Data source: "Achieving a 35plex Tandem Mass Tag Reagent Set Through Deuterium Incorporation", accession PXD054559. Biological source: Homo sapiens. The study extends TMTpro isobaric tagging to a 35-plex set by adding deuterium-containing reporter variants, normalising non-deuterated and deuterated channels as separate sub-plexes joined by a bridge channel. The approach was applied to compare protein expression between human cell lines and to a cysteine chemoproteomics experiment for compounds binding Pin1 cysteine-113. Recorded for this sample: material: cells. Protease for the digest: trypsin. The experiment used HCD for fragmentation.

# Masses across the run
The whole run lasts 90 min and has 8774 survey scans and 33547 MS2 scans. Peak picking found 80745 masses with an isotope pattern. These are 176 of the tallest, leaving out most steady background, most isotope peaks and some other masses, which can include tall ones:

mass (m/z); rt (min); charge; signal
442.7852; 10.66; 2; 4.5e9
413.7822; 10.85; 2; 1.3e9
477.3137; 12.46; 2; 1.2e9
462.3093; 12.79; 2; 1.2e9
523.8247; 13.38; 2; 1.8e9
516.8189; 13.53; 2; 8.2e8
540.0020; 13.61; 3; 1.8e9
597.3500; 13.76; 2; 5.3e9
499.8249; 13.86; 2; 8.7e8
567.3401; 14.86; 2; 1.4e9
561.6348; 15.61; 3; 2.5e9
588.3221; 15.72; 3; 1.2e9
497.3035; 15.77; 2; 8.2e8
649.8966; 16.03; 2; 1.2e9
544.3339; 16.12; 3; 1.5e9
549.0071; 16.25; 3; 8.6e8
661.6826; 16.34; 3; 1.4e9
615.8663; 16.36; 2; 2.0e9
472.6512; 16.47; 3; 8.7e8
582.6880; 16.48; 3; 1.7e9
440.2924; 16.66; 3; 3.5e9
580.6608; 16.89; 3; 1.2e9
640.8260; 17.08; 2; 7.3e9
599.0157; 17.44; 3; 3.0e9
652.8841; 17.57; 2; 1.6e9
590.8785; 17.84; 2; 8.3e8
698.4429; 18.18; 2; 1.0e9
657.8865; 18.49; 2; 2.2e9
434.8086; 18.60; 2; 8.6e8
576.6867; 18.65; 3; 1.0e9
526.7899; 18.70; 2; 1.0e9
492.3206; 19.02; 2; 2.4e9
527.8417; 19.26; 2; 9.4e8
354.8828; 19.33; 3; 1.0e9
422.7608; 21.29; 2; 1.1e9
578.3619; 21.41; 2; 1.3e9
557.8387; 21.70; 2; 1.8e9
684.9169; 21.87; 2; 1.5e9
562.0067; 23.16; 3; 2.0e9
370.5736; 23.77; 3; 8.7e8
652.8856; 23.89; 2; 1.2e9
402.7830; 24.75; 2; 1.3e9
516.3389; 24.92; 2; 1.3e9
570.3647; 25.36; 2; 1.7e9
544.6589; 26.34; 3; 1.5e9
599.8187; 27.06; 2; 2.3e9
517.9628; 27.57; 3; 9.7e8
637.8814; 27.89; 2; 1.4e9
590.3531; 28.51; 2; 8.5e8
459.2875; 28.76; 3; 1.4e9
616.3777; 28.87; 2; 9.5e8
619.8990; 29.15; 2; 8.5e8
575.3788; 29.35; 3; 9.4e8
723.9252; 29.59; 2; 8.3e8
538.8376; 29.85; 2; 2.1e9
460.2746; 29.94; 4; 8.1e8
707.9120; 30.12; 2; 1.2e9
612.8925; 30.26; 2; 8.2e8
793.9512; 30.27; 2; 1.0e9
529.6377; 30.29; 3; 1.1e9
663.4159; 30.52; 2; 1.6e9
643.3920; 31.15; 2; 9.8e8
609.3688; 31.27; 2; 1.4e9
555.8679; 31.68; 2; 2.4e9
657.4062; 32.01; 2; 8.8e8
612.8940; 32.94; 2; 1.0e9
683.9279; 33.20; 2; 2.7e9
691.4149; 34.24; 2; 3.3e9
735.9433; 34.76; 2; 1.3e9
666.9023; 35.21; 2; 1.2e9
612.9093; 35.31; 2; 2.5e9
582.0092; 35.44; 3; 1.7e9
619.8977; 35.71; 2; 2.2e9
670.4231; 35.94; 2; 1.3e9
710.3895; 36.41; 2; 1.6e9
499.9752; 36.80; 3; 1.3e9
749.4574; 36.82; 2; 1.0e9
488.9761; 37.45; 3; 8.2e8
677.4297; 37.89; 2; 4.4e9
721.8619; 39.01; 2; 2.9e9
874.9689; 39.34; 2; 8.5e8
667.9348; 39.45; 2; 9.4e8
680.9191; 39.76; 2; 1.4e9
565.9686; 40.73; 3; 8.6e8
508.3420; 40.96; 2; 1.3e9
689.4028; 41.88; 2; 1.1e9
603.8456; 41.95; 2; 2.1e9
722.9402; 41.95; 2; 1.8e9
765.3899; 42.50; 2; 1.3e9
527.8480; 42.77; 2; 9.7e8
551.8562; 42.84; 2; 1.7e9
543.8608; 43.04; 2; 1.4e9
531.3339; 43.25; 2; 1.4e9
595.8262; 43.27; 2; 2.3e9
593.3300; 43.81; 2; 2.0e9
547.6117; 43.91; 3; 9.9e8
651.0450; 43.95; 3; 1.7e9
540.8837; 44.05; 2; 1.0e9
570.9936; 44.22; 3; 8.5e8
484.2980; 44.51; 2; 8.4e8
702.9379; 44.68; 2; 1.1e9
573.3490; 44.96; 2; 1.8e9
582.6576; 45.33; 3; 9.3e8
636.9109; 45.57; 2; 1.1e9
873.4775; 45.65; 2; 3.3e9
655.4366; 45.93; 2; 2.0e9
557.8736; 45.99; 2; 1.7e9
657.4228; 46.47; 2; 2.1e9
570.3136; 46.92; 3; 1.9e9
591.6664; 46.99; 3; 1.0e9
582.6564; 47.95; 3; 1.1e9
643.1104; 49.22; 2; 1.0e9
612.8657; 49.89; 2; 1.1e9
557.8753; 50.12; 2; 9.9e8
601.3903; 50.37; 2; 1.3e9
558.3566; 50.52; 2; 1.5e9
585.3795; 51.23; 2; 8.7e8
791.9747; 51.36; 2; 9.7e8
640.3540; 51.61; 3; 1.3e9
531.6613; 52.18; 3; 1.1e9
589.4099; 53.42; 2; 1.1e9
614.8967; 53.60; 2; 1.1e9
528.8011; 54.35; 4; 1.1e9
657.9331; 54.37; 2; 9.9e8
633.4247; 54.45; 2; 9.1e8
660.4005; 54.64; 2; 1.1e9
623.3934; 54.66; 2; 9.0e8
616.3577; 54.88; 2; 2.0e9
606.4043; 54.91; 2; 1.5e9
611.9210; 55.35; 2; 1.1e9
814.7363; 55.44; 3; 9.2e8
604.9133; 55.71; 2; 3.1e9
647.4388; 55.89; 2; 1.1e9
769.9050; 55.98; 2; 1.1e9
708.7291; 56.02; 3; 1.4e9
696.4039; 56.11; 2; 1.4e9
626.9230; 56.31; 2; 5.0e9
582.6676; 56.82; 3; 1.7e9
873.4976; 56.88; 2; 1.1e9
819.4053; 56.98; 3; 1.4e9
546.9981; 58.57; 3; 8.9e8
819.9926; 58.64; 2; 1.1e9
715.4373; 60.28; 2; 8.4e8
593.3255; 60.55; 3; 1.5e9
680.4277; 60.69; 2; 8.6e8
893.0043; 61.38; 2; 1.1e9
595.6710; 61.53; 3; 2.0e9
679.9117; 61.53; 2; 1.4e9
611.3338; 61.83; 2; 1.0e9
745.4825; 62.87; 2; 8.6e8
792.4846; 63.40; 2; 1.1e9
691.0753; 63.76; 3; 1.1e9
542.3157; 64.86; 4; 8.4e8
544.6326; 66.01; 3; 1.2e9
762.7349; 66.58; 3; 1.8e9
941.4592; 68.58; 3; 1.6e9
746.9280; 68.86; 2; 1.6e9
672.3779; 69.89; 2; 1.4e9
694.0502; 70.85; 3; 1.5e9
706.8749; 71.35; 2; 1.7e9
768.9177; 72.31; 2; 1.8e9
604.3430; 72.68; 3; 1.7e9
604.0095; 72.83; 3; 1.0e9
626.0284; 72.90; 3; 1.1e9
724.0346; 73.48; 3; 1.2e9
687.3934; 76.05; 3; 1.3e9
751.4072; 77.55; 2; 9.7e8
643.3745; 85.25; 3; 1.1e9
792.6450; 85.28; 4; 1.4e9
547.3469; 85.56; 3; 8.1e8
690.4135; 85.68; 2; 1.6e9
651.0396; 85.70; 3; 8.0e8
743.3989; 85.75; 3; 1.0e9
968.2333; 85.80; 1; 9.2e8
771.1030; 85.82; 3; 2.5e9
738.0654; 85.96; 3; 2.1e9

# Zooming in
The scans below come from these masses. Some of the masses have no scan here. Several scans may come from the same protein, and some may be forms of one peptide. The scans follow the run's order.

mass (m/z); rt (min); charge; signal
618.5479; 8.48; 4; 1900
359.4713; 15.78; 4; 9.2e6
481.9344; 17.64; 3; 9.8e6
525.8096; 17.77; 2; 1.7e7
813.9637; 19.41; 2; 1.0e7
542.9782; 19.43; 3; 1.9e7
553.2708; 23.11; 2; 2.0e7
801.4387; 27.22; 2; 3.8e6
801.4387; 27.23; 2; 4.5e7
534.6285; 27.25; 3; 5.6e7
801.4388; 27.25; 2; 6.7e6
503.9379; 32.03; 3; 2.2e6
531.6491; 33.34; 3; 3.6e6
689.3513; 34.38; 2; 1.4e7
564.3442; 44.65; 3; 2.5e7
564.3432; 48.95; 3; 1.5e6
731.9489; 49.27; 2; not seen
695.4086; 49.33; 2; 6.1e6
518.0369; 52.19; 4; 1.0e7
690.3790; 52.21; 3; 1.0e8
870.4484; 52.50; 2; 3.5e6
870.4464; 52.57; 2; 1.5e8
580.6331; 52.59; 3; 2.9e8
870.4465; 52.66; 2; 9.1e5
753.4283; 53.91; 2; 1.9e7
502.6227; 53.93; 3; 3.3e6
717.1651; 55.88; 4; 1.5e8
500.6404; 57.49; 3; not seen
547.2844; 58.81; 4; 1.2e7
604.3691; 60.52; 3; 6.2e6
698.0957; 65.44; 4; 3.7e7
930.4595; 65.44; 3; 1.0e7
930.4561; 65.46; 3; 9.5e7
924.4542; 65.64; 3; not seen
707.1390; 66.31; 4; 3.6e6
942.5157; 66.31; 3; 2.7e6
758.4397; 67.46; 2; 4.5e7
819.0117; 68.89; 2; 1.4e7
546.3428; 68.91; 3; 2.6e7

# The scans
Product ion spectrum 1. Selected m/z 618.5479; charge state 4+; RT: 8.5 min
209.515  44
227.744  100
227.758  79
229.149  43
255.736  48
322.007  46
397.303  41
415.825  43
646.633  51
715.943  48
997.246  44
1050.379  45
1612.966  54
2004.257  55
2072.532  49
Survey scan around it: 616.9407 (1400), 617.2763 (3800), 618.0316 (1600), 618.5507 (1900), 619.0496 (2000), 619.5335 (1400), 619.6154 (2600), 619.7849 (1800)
Explained peaks: none
Proposed sequence: no peptide assigned

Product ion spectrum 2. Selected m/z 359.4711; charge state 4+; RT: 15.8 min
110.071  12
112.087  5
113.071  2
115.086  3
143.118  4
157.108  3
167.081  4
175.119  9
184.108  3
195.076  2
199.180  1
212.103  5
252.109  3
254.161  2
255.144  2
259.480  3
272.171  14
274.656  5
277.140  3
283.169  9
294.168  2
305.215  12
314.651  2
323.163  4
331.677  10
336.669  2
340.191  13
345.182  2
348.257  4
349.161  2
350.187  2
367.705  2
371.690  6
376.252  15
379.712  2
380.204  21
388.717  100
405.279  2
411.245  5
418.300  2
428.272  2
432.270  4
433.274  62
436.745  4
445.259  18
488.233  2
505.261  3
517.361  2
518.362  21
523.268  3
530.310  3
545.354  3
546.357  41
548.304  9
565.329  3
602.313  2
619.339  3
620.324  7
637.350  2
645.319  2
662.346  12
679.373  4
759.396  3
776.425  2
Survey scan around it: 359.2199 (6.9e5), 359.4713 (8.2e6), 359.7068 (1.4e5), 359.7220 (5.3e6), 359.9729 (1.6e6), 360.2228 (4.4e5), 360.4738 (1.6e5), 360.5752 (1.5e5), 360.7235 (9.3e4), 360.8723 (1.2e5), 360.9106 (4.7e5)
Explained peaks: y1 +R (175.119) | y2 +P (272.171) | y3 +R (428.272) | y4 +H (565.329) | y4^2 (283.169) | y5 +N (679.373) | y5^2 (340.191) | y6 +P (776.425) | y6^2 (388.717) | y6^3 (259.480) | y7^2 +L (445.259) | y9^2 +GL (530.310) | b1 +[TMTpro]-A (376.252) | b2 +G (433.274) | b3 +L (546.357) | y1-H2O (157.108) | y2-H2O (254.161) | y2-NH3 (255.144) | y3-NH3 (411.245) | y4-NH3 (548.304) | y4-NH3^2 (274.656) | y5-NH3 (662.346) | y5-NH3^2 (331.677) | y6-NH3 (759.396) | y6-NH3^2 (380.204) | y7-NH3^2 (436.745) | a1 (348.257) | a2 (405.279) | a3 (518.362) | internal PN-CO (184.108) | internal PN (212.103) | internal NH (252.109) | internal HR (294.168) | internal PNH (349.161) | internal PNHR (505.261) | internal PNHRP (602.313) | immonium H (110.071) | immonium R-NH3 (112.087) | cleaved tag (305.215)
Proposed sequence: [TMTpro]-AGLLPNHRPR, 99%
Protein: Large ribosomal subunit protein mL66 (MRPS18A, Q9NVS2)

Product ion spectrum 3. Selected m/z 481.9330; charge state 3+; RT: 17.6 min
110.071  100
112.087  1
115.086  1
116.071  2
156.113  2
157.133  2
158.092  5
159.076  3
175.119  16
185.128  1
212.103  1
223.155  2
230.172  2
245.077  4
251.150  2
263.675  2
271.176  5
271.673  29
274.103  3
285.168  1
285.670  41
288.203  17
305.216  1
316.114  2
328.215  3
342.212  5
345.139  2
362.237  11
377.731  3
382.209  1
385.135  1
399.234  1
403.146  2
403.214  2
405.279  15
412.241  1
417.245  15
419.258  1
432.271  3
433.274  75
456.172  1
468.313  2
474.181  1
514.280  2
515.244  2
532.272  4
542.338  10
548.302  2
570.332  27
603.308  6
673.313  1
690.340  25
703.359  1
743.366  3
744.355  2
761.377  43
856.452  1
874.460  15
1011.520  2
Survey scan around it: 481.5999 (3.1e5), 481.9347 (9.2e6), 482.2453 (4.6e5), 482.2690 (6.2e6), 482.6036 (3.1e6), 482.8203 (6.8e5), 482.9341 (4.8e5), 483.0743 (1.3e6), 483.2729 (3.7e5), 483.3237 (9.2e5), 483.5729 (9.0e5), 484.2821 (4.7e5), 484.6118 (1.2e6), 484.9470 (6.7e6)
Explained peaks: y1 +R (175.119) | y2 +L (288.203) | y3 +E (417.245) | y4 +D (532.272) | y5 +A (603.308) | y6 +S (690.340) | y7 +A (761.377) | y8 +L (874.460) | y9 +H (1011.520) | b1 +[TMTpro]-G (362.237) | b2 +A (433.274) | b3 +H (570.332) | b3^2 (285.670) | b4^2 +L (342.212) | b5^2 +A (377.731) | b8^2 +SAD (514.280) | y1-NH3 (158.092) | y2-NH3 (271.176) | y3-H2O (399.234) | y4-NH3 (515.244) | y6-NH3 (673.313) | y7-H2O (743.366) | y7-NH3 (744.355) | y8-H2O (856.452) | b6-H2O^2 (412.241) | a2 (405.279) | a3 (542.338) | internal LA-CO (157.133) | internal AS (159.076) | internal LA (185.128) | internal HL-CO (223.155) | internal DE (245.077) | internal HL (251.150) | internal SAD (274.103) | internal ADE (316.114) | internal ASAD (345.139) | internal SADE (403.146) | immonium H (110.071) | immonium R-NH3 (112.087) | cleaved tag (305.216)
Proposed sequence: [TMTpro]-GAHLASADELR, 99%
Protein: Sushi domain-containing protein 5 (SUSD5, O60279)

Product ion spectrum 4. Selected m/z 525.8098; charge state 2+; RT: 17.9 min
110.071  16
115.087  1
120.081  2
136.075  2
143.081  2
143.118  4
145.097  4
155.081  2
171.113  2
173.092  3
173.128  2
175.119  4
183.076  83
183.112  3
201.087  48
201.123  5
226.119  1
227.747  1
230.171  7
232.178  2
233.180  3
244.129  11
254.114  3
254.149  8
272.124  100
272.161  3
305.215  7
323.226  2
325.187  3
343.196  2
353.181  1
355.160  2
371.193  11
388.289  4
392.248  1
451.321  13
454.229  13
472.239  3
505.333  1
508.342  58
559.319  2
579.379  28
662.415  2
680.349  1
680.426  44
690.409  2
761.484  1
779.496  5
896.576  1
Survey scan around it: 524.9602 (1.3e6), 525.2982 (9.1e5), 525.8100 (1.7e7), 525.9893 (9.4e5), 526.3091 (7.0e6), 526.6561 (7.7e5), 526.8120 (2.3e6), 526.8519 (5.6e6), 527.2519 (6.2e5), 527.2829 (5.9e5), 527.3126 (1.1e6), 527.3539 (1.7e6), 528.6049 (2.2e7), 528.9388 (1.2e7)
Explained peaks: y1 +K[TMTpro] (451.321) | y2 +G (508.342) | y3 +A (579.379) | y4 +T (680.426) | y5 +V (779.496) | b2 +[Acetyl]-SA (201.087) | b3 +A (272.124) | b4 +V (371.193) | b5 +T (472.239) | y4-H2O (662.415) | y5-H2O (761.484) | b2-H2O (183.076) | b3-H2O (254.114) | b4-H2O (353.181) | b5-H2O (454.229) | a2 (173.092) | a3 (244.129) | a4 (343.196) | internal AA-CO (115.087) | internal AA (143.081) | internal AV-CO (143.118) | internal AV (171.113) | internal VT-CO (173.128) | internal VT-H2O (183.112) | internal VT (201.123) | internal AVT-H2O (254.149) | internal AVT (272.161) | cleaved tag (305.215)
Proposed sequence: [Acetyl]-SAAVTAGK[TMTpro], 99%
Protein: Serine/threonine-protein kinase PLK1 (PLK1, P53350)

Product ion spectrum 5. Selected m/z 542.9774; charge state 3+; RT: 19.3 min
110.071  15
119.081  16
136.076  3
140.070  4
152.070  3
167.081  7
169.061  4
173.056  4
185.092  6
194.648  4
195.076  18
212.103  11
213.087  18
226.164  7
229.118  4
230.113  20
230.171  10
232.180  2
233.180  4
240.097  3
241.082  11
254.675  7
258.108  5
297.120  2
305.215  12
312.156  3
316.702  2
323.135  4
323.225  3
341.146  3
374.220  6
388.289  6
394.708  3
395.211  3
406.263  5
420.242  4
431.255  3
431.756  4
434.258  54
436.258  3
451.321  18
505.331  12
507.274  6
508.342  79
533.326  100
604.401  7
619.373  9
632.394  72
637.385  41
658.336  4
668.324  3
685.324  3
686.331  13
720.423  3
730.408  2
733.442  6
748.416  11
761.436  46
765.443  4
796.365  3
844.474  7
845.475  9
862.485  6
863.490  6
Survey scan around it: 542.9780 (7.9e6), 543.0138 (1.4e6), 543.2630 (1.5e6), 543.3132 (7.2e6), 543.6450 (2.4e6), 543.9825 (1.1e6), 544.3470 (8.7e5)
Explained peaks: y1 +K[TMTpro] (451.321) | y1^2 (226.164) | y2 +G (508.342) | y2^2 (254.675) | y3 +E (637.385) | y4 +Q (765.443) | b1 +[TMTpro]-E (434.258) | b2 +V (533.326) | b3 +V (632.394) | b4 +E (761.436) | b5 +T (862.485) | y3-H2O (619.373) | y4-NH3 (748.416) | y4-H2O^2 (374.220) | b5-H2O (844.474) | a1 (406.263) | a2 (505.331) | a3 (604.401) | a4 (733.442) | internal TQ-H2O (212.103) | internal VE (229.118) | internal TQ (230.113) | internal QE-H2O (240.097) | internal QE (258.108) | cleaved tag (305.215) | b5 iso1 (863.490)
Proposed sequence: [TMTpro]-EVVETQEGK[TMTpro], 99%
Protein: Large ribosomal subunit protein mL66 (MRPS18A, Q9NVS2)

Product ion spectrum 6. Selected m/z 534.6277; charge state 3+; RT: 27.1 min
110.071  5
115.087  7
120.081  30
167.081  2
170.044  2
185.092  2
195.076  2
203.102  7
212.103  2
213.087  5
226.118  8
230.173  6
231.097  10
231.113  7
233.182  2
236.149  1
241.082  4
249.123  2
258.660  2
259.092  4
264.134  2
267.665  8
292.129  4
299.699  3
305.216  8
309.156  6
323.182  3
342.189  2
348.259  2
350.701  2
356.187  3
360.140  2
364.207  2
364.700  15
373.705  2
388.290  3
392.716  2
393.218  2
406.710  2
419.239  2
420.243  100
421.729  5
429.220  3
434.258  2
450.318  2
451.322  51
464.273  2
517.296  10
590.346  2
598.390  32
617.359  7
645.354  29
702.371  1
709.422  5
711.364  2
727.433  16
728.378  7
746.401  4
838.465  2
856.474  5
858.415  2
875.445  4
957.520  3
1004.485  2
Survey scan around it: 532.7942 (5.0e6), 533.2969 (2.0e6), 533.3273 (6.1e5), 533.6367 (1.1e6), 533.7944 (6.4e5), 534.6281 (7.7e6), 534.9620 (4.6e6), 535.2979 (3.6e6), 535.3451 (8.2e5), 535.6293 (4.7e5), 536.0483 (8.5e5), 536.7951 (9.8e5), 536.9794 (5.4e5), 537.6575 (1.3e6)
Explained peaks: y1 +K[TMTpro] (451.322) | y2 +F (598.390) | y2^2 (299.699) | y3 +E (727.433) | y4 +E (856.474) | y5 +T (957.520) | b1 +[TMTpro]-D (420.243) | b2 +P (517.296) | b3 +Q (645.354) | b4 +T (746.401) | b5 +E (875.445) | b6 +E (1004.485) | y3-H2O (709.422) | y4-H2O (838.465) | b5-NH3 (858.415) | a3 (617.359) | internal TE-CO (203.102) | internal TE-H2O (213.087) | internal PQ (226.118) | internal TE (231.097) | internal EE-H2O (241.082) | internal EE (259.092) | internal TEE (360.140) | immonium F (120.081) | cleaved tag (305.216)
Proposed sequence: [TMTpro]-DPQTEEFK[TMTpro], 99%
Protein: 17S U2 SnRNP complex component HTATSF1 (HTATSF1, O43719)

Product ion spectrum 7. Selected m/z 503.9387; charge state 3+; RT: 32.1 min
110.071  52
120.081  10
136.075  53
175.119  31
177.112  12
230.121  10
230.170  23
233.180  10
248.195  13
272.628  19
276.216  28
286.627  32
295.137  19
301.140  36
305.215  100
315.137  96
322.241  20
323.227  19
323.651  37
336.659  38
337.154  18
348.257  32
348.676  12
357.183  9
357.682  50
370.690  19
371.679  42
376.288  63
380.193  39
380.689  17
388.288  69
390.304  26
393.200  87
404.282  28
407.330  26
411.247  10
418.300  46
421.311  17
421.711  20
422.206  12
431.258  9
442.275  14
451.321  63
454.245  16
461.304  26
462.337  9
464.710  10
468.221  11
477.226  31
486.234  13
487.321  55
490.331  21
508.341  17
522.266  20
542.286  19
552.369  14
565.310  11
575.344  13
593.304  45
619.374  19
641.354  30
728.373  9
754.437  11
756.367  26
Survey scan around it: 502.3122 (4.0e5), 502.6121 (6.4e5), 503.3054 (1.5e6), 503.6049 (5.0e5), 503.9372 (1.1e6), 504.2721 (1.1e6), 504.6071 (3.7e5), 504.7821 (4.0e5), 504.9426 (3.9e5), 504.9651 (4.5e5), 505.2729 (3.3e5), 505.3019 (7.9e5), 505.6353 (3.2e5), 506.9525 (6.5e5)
Explained peaks: y1 +R (175.119) | y3 +VH (411.247) | y4 +M (542.286) | y5 +V (641.354) | y6 +I (754.437) | b2 +[TMTpro]-GC[Carbamidomethyl] (522.266) | b3 +A (593.304) | b4 +Y (756.367) | a3 (565.310) | a4 (728.373) | immonium H (110.071) | immonium Y (136.075) | cleaved tag (305.215)
Proposed sequence: [TMTpro]-GC[Carbamidomethyl]AYIVMVHR, 99%
Protein: SR-related and CTD-associated factor 4 (SCAF4, O95104)

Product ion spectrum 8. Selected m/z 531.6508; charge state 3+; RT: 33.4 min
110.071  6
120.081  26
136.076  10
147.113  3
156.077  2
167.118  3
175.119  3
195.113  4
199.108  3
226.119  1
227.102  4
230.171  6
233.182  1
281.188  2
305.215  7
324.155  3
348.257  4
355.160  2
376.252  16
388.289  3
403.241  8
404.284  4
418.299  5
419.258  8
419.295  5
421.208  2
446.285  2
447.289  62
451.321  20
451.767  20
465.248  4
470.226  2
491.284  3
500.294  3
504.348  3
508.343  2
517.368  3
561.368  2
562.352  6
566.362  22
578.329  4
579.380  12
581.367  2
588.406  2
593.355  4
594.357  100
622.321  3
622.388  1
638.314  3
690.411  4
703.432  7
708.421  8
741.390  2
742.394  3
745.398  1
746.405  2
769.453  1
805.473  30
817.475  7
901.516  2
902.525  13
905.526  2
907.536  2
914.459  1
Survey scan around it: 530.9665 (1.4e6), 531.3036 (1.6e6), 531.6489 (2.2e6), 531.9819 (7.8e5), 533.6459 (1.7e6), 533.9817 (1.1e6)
Explained peaks: y1 +K[TMTpro] (451.321) | y2 +Q (579.380) | y3 +E (708.421) | y4 +P (805.473) | y4^2 (403.241) | y5 +P (902.525) | y5^2 (451.767) | y6^2 +P (500.294) | b1 +[TMTpro]-A (376.252) | b2 +A (447.289) | b3 +F (594.357) | y2-H2O (561.368) | y2-NH3 (562.352) | y3-H2O (690.411) | y6-H2O^2 (491.284) | a1 (348.257) | a2 (419.295) | a3 (566.362) | internal PP-CO (167.118) | internal PP (195.113) | internal PE-CO (199.108) | internal PE (227.102) | internal PPE (324.155) | internal PEQ (355.160) | internal PPPE (421.208) | immonium F (120.081) | cleaved tag (305.215)
Proposed sequence: [TMTpro]-AAFPPPEQK[TMTpro], 99%
Protein: SR-related and CTD-associated factor 4 (SCAF4, O95104)

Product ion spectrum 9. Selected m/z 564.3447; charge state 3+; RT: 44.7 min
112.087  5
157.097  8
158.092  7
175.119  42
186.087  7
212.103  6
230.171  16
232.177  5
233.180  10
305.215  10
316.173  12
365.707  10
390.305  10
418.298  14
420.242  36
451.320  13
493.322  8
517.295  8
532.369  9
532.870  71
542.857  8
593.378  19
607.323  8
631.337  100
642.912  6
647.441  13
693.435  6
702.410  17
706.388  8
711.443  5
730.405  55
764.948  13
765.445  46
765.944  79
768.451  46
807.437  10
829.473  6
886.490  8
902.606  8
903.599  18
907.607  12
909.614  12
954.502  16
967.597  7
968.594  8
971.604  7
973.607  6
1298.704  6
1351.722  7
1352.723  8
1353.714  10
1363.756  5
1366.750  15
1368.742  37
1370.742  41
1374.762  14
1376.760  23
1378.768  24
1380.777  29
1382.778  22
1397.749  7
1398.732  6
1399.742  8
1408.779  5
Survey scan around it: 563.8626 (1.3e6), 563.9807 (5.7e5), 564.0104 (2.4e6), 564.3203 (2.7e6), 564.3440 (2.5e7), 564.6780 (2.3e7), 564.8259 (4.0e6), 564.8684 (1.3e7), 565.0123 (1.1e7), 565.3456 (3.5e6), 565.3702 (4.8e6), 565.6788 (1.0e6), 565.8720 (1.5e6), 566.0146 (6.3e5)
Explained peaks: y1 +R (175.119) | y5 (607.323) | y6 +V (706.388) | y7 +T (807.437) | y8 +F (954.502) | b3^2 +[TMTpro]-K[TMTpro]FT (493.322) | b4^2 +V (542.857) | b5^2 +T (593.378) | b6^2 +V (642.912) | b7^2 +T (693.435) | y1-NH3 (158.092) | immonium R-NH3 (112.087) | cleaved tag (305.215)
Proposed sequence: [TMTpro]-K[TMTpro]FTVTVTMR, 90%
Protein: Large ribosomal subunit protein bL28m (MRPL28, Q13084)

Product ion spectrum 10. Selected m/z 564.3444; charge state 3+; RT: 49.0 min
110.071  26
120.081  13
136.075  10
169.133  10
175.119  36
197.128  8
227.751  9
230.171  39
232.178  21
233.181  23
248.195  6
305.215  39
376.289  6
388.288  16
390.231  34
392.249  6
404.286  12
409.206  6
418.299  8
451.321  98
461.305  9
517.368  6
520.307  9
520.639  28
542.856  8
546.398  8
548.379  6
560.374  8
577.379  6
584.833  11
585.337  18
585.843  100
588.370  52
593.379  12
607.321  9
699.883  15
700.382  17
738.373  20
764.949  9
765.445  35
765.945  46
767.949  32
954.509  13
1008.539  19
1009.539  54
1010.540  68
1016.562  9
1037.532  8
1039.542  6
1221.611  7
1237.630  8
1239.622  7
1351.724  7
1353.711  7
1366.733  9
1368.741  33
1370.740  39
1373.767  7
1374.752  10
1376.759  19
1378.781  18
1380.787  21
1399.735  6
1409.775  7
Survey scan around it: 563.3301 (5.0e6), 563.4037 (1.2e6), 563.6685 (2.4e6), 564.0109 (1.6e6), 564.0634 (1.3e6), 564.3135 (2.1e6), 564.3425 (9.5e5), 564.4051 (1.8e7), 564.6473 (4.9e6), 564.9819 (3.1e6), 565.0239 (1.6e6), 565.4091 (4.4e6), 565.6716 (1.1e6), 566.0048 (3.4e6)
Same precursor as scan 9, but 4 min later. The peaks in common include scan 9's b4^2, b5^2, y1, y5 and y8.
Explained peaks: y1 +R (175.119) | y5 (607.321) | y8 +FTV (954.509) | b4^2 (542.856) | b5^2 +T (593.379) | immonium F (120.081) | cleaved tag (305.215)
Proposed sequence: [TMTpro]-K[TMTpro]FTVTVTMR, 90%
Protein: Large ribosomal subunit protein bL28m (MRPL28, Q13084)

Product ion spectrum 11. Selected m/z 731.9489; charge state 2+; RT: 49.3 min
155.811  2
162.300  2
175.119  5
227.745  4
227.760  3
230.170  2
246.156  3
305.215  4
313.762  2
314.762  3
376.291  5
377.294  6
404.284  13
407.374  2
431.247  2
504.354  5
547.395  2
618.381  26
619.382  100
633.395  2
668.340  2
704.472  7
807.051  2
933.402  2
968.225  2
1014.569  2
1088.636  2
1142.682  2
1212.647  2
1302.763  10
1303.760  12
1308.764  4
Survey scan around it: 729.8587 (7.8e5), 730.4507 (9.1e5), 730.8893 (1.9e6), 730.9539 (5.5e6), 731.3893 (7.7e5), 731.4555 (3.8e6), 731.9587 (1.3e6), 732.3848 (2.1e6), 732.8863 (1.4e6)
Explained peaks: none
Proposed sequence: no reliable match

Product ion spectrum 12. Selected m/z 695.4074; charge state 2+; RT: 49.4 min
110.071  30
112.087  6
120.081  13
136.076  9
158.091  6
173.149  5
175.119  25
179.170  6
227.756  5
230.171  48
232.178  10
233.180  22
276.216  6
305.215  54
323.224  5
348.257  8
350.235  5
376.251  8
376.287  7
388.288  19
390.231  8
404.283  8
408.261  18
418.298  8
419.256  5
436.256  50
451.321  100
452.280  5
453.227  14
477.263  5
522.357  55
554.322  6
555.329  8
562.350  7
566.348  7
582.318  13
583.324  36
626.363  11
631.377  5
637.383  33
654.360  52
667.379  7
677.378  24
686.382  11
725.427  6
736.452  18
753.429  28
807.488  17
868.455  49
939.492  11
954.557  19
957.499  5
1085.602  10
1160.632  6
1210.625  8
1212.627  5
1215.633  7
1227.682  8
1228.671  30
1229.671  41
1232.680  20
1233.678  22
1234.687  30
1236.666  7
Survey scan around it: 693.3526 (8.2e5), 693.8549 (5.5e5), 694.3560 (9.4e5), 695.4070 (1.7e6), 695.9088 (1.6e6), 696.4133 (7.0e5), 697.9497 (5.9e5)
Explained peaks: y1 +K[TMTpro] (451.321) | y2 +A (522.357) | y3 +D (637.383) | y4 +V (736.452) | y5 +A (807.488) | y6 +F (954.557) | b1 +[TMTpro]-M (436.256) | b2 +F (583.324) | b3 +A (654.360) | b4 +V (753.429) | b5 +D (868.455) | b6 +A (939.492) | a1 (408.261) | a2 (555.329) | a3 (626.363) | immonium F (120.081) | cleaved tag (305.215)
Proposed sequence: [TMTpro]-MFAVDAK[TMTpro], 99%
Protein: Elongation factor-like GTPase 1 (EFL1, Q7Z2Z2)

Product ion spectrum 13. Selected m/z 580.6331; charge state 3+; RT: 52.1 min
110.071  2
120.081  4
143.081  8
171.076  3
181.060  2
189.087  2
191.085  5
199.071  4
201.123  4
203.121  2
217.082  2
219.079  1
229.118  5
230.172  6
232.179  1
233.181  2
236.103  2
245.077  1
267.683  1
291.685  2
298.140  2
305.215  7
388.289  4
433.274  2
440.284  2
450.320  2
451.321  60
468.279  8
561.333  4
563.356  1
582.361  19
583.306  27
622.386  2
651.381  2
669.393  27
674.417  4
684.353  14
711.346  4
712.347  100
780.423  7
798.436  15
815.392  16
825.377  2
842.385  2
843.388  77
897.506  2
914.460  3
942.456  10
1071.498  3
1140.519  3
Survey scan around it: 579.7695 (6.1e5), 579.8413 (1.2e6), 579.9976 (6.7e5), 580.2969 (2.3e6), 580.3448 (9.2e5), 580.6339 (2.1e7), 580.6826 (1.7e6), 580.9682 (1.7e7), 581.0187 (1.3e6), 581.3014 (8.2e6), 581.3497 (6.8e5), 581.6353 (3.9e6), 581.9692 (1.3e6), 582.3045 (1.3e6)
Explained peaks: y1 +K[TMTpro] (451.321) | y2 +M (582.361) | y2^2 (291.685) | y3 +S (669.393) | y4 +E (798.436) | y5 +V (897.506) | b1 +[TMTpro]-Y (468.279) | b2 +D (583.306) | b3 +E (712.347) | b4 +M (843.388) | b5 +V (942.456) | b6 +E (1071.498) | y3-H2O (651.381) | y4-H2O (780.423) | b4-H2O (825.377) | b7-H2O (1140.519) | a1 (440.284) | a3 (684.353) | a4 (815.392) | a5 (914.460) | internal ES-CO (189.087) | internal SM-CO (191.085) | internal ES-H2O (199.071) | internal VE-CO (201.123) | internal ES (217.082) | internal SM (219.079) | internal VE (229.118) | internal DE (245.077) | cleaved tag (305.215)
Proposed sequence: [TMTpro]-YDEMVESMK[TMTpro], 99%
Protein: 14-3-3 protein epsilon (YWHAE, P62258)

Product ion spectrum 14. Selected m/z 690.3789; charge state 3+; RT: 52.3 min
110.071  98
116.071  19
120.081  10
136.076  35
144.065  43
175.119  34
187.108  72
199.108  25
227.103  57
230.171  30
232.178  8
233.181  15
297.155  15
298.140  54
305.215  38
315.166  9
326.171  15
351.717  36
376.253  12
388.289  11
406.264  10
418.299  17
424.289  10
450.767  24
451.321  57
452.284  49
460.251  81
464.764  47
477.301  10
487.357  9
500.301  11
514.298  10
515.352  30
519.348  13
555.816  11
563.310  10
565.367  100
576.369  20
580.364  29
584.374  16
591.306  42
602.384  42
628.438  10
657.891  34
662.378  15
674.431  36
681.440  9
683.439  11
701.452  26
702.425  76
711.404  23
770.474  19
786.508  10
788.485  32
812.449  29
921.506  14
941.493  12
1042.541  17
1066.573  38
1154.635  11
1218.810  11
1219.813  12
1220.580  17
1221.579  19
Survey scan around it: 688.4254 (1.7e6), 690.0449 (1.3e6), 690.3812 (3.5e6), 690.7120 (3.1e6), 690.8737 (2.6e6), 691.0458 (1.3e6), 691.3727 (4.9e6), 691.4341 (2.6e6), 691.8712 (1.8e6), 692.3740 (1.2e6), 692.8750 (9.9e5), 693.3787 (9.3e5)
Explained peaks: y1 +K[TMTpro] (451.321) | y2 +E (580.364) | y3 +M (711.404) | y4 +T (812.449) | y5 +E (941.493) | y6 +T (1042.541) | b1 +[TMTpro]-F (452.284) | b2 +L (565.367) | b3 +H (702.425) | b3^2 (351.717) | b5^2 +PE (464.764) | b6^2 +V (514.298) | b7-H2O^2 (555.816) | a1 (424.289) | a3 (674.431) | internal PEV (326.171) | immonium H (110.071) | immonium F (120.081) | cleaved tag (305.215)
Proposed sequence: [TMTpro]-FLHPEVTETMEK[TMTpro], 99%
Protein: Ubiquitin-like protein 4A (UBL4A, P11441)

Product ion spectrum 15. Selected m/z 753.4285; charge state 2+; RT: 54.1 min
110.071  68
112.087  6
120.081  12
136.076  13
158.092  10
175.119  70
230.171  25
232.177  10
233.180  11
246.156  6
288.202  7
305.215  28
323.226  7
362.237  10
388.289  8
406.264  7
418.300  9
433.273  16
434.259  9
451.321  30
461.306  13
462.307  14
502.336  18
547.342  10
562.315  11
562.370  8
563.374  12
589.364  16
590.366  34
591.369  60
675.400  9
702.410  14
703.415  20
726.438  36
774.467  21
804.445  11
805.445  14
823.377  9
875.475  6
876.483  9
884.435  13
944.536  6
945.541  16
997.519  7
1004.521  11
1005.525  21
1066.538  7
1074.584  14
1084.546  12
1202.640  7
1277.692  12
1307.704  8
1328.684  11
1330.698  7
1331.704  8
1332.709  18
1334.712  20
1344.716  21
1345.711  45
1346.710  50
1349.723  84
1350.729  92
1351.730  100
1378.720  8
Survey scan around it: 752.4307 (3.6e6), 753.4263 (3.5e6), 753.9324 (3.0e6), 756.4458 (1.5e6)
Explained peaks: y1 +R (175.119) | y2 +L (288.202) | y4 +LT (502.336) | y6 +AE (702.410) | y8 +LE (944.536) | b1 +[TMTpro]-Q (433.273) | b2 +E (562.315) | b3 +L (675.400) | b4 +E (804.445) | b5 +A (875.475) | b6 +E (1004.521) | y1-NH3 (158.092) | immonium R-NH3 (112.087) | cleaved tag (305.215)
Proposed sequence: [TMTpro]-QELEAELTLR, 90%
Protein: Kinetochore-associated protein 1 (KNTC1, P50748)

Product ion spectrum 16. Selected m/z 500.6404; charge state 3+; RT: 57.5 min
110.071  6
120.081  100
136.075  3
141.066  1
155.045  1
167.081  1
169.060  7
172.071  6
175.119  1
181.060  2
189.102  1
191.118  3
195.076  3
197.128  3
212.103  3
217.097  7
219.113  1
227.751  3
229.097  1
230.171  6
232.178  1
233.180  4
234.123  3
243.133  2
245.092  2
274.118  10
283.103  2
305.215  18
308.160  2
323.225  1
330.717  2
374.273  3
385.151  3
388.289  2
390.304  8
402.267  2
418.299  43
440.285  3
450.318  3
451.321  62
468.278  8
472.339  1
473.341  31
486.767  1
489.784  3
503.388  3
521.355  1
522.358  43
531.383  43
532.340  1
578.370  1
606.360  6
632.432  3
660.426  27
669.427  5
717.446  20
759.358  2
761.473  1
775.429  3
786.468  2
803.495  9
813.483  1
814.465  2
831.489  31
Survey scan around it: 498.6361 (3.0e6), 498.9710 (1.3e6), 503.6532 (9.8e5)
Explained peaks: y1 +K[TMTpro] (451.321) | y2 +A (522.358) | y3 +F (669.427) | b1 +[TMTpro]-L (418.299) | b2 +L (531.383) | b3 +E (660.426) | b4 +G (717.446) | b5 +N (831.489) | b5-H2O (813.483) | b5-NH3 (814.465) | a1 (390.304) | a2 (503.388) | a3 (632.432) | a5 (803.495) | internal GN (172.071) | internal FA-CO (191.118) | internal FA (219.113) | internal LE (243.133) | immonium F (120.081) | cleaved tag (305.215)
Proposed sequence: [TMTpro]-LLEGNFAK[TMTpro], 99%
Protein: mRNA-capping enzyme (RNGTT, O60942)

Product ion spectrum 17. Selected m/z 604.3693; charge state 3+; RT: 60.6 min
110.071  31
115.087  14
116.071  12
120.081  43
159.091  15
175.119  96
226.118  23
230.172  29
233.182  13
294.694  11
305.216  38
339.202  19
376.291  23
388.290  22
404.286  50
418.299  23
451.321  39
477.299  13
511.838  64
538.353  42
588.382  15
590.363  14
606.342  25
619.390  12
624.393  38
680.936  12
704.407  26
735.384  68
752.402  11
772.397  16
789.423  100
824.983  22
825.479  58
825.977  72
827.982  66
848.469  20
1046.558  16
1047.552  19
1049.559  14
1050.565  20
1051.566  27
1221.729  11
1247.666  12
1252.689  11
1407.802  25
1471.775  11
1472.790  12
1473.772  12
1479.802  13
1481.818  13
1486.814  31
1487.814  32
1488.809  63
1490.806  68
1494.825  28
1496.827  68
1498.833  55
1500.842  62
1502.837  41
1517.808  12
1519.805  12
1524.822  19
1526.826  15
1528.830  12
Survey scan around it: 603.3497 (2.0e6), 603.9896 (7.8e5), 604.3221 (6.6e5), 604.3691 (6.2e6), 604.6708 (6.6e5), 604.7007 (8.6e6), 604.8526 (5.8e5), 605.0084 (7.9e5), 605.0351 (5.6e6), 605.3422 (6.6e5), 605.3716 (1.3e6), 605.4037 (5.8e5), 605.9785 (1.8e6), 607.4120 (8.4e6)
Explained peaks: y1 +R (175.119) | y3^2 +FE (226.118) | y6 +PQL (789.423) | y7 +K[TMTpro] (1221.729) | y8 +W (1407.802) | y8^2 (704.407) | b1 +[TMTpro]-V (404.286) | b2 +W (590.363) | b3^2 +K[TMTpro] (511.838) | b5^2 +PQ (624.393) | b6^2 +L (680.936) | y6-NH3 (772.397) | a1 (376.291) | internal PQL (339.202) | immonium F (120.081) | immonium W (159.091) | cleaved tag (305.216)
Proposed sequence: [TMTpro]-VWK[TMTpro]PQLFER, 90%
Protein: Large ribosomal subunit protein bL28m (MRPL28, Q13084)

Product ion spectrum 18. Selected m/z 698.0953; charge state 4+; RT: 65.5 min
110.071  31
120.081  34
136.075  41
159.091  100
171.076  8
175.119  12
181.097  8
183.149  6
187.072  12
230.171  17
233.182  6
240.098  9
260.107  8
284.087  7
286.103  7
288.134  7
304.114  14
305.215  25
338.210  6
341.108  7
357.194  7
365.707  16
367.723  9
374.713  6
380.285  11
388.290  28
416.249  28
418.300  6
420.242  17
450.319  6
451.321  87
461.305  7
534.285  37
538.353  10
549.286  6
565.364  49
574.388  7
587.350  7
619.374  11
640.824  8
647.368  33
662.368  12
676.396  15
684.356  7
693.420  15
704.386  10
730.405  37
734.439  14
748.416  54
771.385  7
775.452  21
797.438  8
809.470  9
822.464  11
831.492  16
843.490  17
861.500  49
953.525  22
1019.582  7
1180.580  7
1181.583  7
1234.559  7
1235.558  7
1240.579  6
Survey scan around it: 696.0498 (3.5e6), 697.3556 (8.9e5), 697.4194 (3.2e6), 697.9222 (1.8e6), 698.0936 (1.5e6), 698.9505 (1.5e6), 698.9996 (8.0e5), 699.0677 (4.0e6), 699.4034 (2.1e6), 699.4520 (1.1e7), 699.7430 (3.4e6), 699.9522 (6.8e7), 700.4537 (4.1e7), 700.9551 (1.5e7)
Explained peaks: y1 +K[TMTpro] (451.321) | y2 +N (565.364) | y3 +Q (693.420) | y4 +E (822.464) | y8 (1180.580) | b1 +[TMTpro]-D (420.242) | b2 +N (534.285) | b3 +L (647.368) | b4 +T (748.416) | b5 +L (861.500) | y3-NH3 (676.396) | b4-H2O (730.405) | b5-H2O (843.490) | a3 (619.374) | internal GE (187.072) | internal MQ (260.107) | internal TSD-H2O (286.103) | internal WT (288.134) | internal TSD (304.114) | immonium W (159.091) | cleaved tag (305.215) | y8 iso1 (1181.583)
Proposed sequence: [TMTpro]-DNLTLWTSDMQGDGEEQNK[TMTpro], 99%
Protein: 14-3-3 protein epsilon (YWHAE, P62258)

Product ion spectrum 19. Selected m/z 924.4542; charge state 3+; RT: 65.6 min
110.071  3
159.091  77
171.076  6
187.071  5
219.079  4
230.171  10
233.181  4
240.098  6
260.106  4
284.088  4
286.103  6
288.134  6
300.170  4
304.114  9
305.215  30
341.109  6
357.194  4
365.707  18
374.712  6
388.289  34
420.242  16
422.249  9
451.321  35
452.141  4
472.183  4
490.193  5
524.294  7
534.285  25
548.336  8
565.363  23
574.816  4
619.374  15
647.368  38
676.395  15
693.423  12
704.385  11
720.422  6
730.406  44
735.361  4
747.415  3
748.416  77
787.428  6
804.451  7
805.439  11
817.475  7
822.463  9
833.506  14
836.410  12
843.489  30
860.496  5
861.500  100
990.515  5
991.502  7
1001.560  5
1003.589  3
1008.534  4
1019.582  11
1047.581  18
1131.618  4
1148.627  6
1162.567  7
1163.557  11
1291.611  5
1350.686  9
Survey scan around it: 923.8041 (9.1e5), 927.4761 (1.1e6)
Relative to scan 18, the neutral mass is about 18.01 Da lighter. Shared peaks include scan 18's b2, b3, b4, b5, y1, y2, y3 and y4. Shifted by that mass: that scan's y8 to 1162.567.
Explained peaks: y1 +K[TMTpro] (451.321) | y2 +N (565.363) | y3 +Q (693.423) | y4 +E (822.463) | y6 +GE (1008.534) | y8 +GD[Dehydrated] (1162.567) | b1 +[TMTpro]-D (420.242) | b2 +N (534.285) | b3 +L (647.368) | b4 +T (748.416) | b5 +L (861.500) | b6 +W (1047.581) | b7 +T (1148.627) | b9 +SD (1350.686) | y2-NH3 (548.336) | y3-NH3 (676.395) | y4-H2O (804.451) | y4-NH3 (805.439) | y6-H2O (990.515) | y6-NH3 (991.502) | b4-H2O (730.406) | b5-H2O (843.489) | a3 (619.374) | a4 (720.422) | a5 (833.506) | a6 (1019.582) | internal GE (187.071) | internal MQ (260.106) | internal D[Dehydrated]GE (284.088) | internal TSD-H2O (286.103) | internal WT (288.134) | internal LW (300.170) | internal TSD (304.114) | internal GD[Dehydrated]GE (341.109) | internal WTSD (490.193) | immonium W (159.091) | cleaved tag (305.215)
Proposed sequence: [TMTpro]-DNLTLWTSDMQGD[Dehydrated]GEEQNK[TMTpro], 60%; [TMTpro]-DNLTLWTSDMQGDGE[Dehydrated]EQNK[TMTpro], 15%; [TMTpro]-DNLTLWTS[Dehydrated]DMQGDGEEQNK[TMTpro], 5%
Localization is not certain.
Protein: 14-3-3 protein epsilon (YWHAE, P62258), if the peptide is right

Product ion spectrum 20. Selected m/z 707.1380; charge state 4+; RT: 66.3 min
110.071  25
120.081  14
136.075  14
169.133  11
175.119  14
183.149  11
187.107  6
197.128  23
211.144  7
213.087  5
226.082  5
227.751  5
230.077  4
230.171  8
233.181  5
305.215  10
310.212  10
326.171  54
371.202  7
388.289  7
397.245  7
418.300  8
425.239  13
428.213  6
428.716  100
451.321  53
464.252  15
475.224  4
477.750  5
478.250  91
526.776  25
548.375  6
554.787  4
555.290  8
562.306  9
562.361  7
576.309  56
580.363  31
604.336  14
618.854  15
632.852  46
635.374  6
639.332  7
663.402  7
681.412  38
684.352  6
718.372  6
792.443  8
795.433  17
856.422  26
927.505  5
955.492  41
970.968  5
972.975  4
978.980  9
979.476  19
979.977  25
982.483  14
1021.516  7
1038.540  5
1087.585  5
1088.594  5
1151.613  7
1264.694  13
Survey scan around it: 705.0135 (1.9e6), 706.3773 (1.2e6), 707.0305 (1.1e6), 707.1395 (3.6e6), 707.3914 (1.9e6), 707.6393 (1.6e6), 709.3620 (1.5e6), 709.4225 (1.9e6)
Explained peaks: y1 +K[TMTpro] (451.321) | y2 +E (580.363) | y3 +T (681.412) | y6 +DNQ (1038.540) | b3 +[TMTpro]-GNQ (604.336) | b4^2 +H (371.202) | b5 +D (856.422) | b5^2 (428.716) | b6 +V (955.492) | b6^2 (478.250) | b7^2 +P (526.776) | b8 +V (1151.613) | b8^2 (576.309) | b9 +I (1264.694) | b9^2 (632.852) | b12^2 +PLD (795.433) | y3-H2O (663.402) | y4-NH3 (792.443) | y6-NH3 (1021.516) | y14-NH3^2 (927.505) | internal VP-CO (169.133) | internal IP-CO (183.149) | internal VP (197.128) | internal IP (211.144) | internal DN (230.077) | internal PVI (310.212) | internal PLD (326.171) | internal PLDV (425.239) | internal VVDN (428.213) | internal PVIPLD (635.374) | internal PLDVVD (639.332) | immonium H (110.071) | cleaved tag (305.215)
Proposed sequence: [TMTpro]-GNQHDVPVIPLDVVDNQTEK[TMTpro], 99%
Protein: Caspase-6 (CASP6, P55212)

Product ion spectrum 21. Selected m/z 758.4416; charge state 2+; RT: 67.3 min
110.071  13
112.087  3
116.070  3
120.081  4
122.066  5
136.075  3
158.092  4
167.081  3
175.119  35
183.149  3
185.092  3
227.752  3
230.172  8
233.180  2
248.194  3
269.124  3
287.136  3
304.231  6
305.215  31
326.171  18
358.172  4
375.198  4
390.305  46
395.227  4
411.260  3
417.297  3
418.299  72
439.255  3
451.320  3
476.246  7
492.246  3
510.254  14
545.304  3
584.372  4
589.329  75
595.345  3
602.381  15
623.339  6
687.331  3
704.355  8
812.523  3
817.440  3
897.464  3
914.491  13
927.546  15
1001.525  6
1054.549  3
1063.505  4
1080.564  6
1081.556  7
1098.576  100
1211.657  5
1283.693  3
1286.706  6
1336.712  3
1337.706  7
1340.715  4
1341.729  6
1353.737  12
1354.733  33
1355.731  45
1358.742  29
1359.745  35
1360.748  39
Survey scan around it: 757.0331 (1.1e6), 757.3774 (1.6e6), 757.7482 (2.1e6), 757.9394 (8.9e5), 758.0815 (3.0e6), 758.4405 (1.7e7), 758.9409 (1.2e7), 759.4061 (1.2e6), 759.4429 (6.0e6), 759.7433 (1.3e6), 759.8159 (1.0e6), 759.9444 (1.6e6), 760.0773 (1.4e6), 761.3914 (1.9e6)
Explained peaks: y1 +R (175.119) | y3 +AE (375.198) | y4 +T (476.246) | y5 +I (589.329) | y6 +D (704.355) | y7 +L (817.440) | y8 +P (914.491) | y9 +S (1001.525) | y10 +P (1098.576) | b1 +[TMTpro]-L (418.299) | b3 +PS (602.381) | b5 +PL (812.523) | b6 +D (927.546) | y1-NH3 (158.092) | y2-NH3 (287.136) | y3-NH3 (358.172) | y6-NH3 (687.331) | y8-NH3 (897.464) | y10-H2O (1080.564) | y10-NH3 (1081.556) | b3-H2O (584.372) | a1 (390.305) | internal PS-H2O (167.081) | internal PS (185.092) | internal PLD (326.171) | internal PSPL (395.227) | internal PLDI (439.255) | internal PSPLD (510.254) | internal PSPLDI (623.339) | immonium R-NH3 (112.087) | cleaved tag (305.215)
Proposed sequence: [TMTpro]-LPSPLDITAER, 99%
Protein: Elongation factor-like GTPase 1 (EFL1, Q7Z2Z2)

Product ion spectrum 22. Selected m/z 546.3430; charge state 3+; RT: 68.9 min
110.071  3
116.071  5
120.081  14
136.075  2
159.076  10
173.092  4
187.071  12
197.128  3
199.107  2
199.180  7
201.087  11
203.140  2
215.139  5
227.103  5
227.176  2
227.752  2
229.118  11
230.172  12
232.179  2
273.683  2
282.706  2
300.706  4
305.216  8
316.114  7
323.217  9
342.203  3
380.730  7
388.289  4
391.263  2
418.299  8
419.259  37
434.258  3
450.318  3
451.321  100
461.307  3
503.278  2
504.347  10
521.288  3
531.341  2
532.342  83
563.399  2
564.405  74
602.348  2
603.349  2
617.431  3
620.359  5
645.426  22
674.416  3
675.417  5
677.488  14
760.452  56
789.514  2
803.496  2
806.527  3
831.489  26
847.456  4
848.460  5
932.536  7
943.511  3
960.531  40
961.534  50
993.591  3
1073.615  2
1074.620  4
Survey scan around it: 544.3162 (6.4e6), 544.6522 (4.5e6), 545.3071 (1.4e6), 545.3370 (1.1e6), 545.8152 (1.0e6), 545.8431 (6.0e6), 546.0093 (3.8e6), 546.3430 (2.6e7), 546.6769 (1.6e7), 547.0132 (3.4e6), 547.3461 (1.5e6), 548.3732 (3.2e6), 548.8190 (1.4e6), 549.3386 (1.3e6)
Explained peaks: y1 +K[TMTpro] (451.321) | y2 +I (564.405) | y2^2 (282.706) | y3 +I (677.488) | y4 +E (806.527) | b1 +[TMTpro]-N (419.259) | b2 +L (532.342) | b3 +I (645.426) | b4 +D (760.452) | b5 +A (831.489) | b6 +E (960.531) | b7 +I (1073.615) | b6-NH3 (943.511) | a1 (391.263) | a2 (504.347) | a3 (617.431) | a5 (803.496) | a6 (932.536) | internal DA-CO (159.076) | internal AE-CO (173.092) | internal DA (187.071) | internal LI-CO (199.180) | internal AE (201.087) | internal LI (227.176) | internal ID (229.118) | internal DAE (316.114) | internal LID (342.203) | cleaved tag (305.216)
Proposed sequence: [TMTpro]-NLIDAEIIK[TMTpro], 99%
Protein: Kinetochore-associated protein 1 (KNTC1, P50748)

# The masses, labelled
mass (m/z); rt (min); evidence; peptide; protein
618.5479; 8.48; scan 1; no label; -
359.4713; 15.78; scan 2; [TMTpro]-AGLLPNHRPR; MRPS18A
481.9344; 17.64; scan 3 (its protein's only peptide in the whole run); [TMTpro]-GAHLASADELR; SUSD5 (rests on one peptide)
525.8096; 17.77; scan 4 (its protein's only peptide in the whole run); [Acetyl]-SAAVTAGK[TMTpro]; PLK1 (rests on one peptide)
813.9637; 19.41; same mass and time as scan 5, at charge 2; [TMTpro]-EVVETQEGK[TMTpro]; MRPS18A
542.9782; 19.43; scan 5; [TMTpro]-EVVETQEGK[TMTpro]; MRPS18A
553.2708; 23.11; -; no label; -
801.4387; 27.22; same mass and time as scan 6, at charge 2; [TMTpro]-DPQTEEFK[TMTpro]; HTATSF1
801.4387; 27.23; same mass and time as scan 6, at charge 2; [TMTpro]-DPQTEEFK[TMTpro]; HTATSF1
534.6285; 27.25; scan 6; [TMTpro]-DPQTEEFK[TMTpro]; HTATSF1
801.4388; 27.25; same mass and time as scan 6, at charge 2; [TMTpro]-DPQTEEFK[TMTpro]; HTATSF1
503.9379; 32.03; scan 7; [TMTpro]-GC[Carbamidomethyl]AYIVMVHR; SCAF4
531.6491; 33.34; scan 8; [TMTpro]-AAFPPPEQK[TMTpro]; SCAF4
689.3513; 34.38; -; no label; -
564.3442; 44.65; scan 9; [TMTpro]-K[TMTpro]FTVTVTMR; MRPL28
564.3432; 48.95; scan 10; [TMTpro]-K[TMTpro]FTVTVTMR; MRPL28
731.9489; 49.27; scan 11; no label; -
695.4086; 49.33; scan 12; [TMTpro]-MFAVDAK[TMTpro]; EFL1
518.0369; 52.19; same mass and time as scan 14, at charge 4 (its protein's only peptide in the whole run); [TMTpro]-FLHPEVTETMEK[TMTpro]; UBL4A (rests on one peptide)
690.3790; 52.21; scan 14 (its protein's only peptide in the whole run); [TMTpro]-FLHPEVTETMEK[TMTpro]; UBL4A (rests on one peptide)
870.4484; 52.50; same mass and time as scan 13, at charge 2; [TMTpro]-YDEMVESMK[TMTpro]; YWHAE
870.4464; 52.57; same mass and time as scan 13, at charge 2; [TMTpro]-YDEMVESMK[TMTpro]; YWHAE
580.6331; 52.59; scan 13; [TMTpro]-YDEMVESMK[TMTpro]; YWHAE
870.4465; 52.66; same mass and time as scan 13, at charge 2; [TMTpro]-YDEMVESMK[TMTpro]; YWHAE
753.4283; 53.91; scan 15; [TMTpro]-QELEAELTLR; KNTC1
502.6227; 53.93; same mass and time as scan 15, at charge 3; [TMTpro]-QELEAELTLR; KNTC1
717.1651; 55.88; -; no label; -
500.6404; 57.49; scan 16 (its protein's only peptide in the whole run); [TMTpro]-LLEGNFAK[TMTpro]; RNGTT (rests on one peptide)
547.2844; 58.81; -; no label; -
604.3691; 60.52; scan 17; [TMTpro]-VWK[TMTpro]PQLFER; MRPL28
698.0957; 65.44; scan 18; [TMTpro]-DNLTLWTSDMQGDGEEQNK[TMTpro]; YWHAE
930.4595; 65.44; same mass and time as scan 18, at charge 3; [TMTpro]-DNLTLWTSDMQGDGEEQNK[TMTpro]; YWHAE
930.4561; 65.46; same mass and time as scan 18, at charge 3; [TMTpro]-DNLTLWTSDMQGDGEEQNK[TMTpro]; YWHAE
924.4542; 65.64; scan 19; [TMTpro]-DNLTLWTSDMQGD[Dehydrated]GEEQNK[TMTpro] (uncertain); YWHAE, if the peptide is right
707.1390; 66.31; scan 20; [TMTpro]-GNQHDVPVIPLDVVDNQTEK[TMTpro]; CASP6
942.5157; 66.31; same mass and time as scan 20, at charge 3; [TMTpro]-GNQHDVPVIPLDVVDNQTEK[TMTpro]; CASP6
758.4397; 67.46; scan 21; [TMTpro]-LPSPLDITAER; EFL1
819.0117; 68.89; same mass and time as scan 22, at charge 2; [TMTpro]-NLIDAEIIK[TMTpro]; KNTC1
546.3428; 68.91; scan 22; [TMTpro]-NLIDAEIIK[TMTpro]; KNTC1

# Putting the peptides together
- Scans 2 and 5: 2 peptides of Large ribosomal subunit protein mL66 (MRPS18A, Q9NVS2). These scans cover residues 37-45 and 125-134 of its 196 residues.
- Scans 7 and 8: 2 peptides of SR-related and CTD-associated factor 4 (SCAF4, O95104). These scans cover residues 246-254 and 544-553 of its 1147 residues.
- Scans 9, 10 and 17: 2 peptides of Large ribosomal subunit protein bL28m (MRPL28, Q13084). These scans cover residues 104-112 and 122-130 of its 256 residues.
- Scans 12 and 21: 2 peptides of Elongation factor-like GTPase 1 (EFL1, Q7Z2Z2). These scans cover residues 363-373 and 417-423 of its 1120 residues.
- Scans 13 and 18: 2 peptides of 14-3-3 protein epsilon (YWHAE, P62258). These scans cover residues 20-28 and 226-244 of its 255 residues. Scan 19 may belong here too.
- Scans 15 and 22: 2 peptides of Kinetochore-associated protein 1 (KNTC1, P50748). These scans cover residues 246-254 and 1064-1073 of its 2209 residues.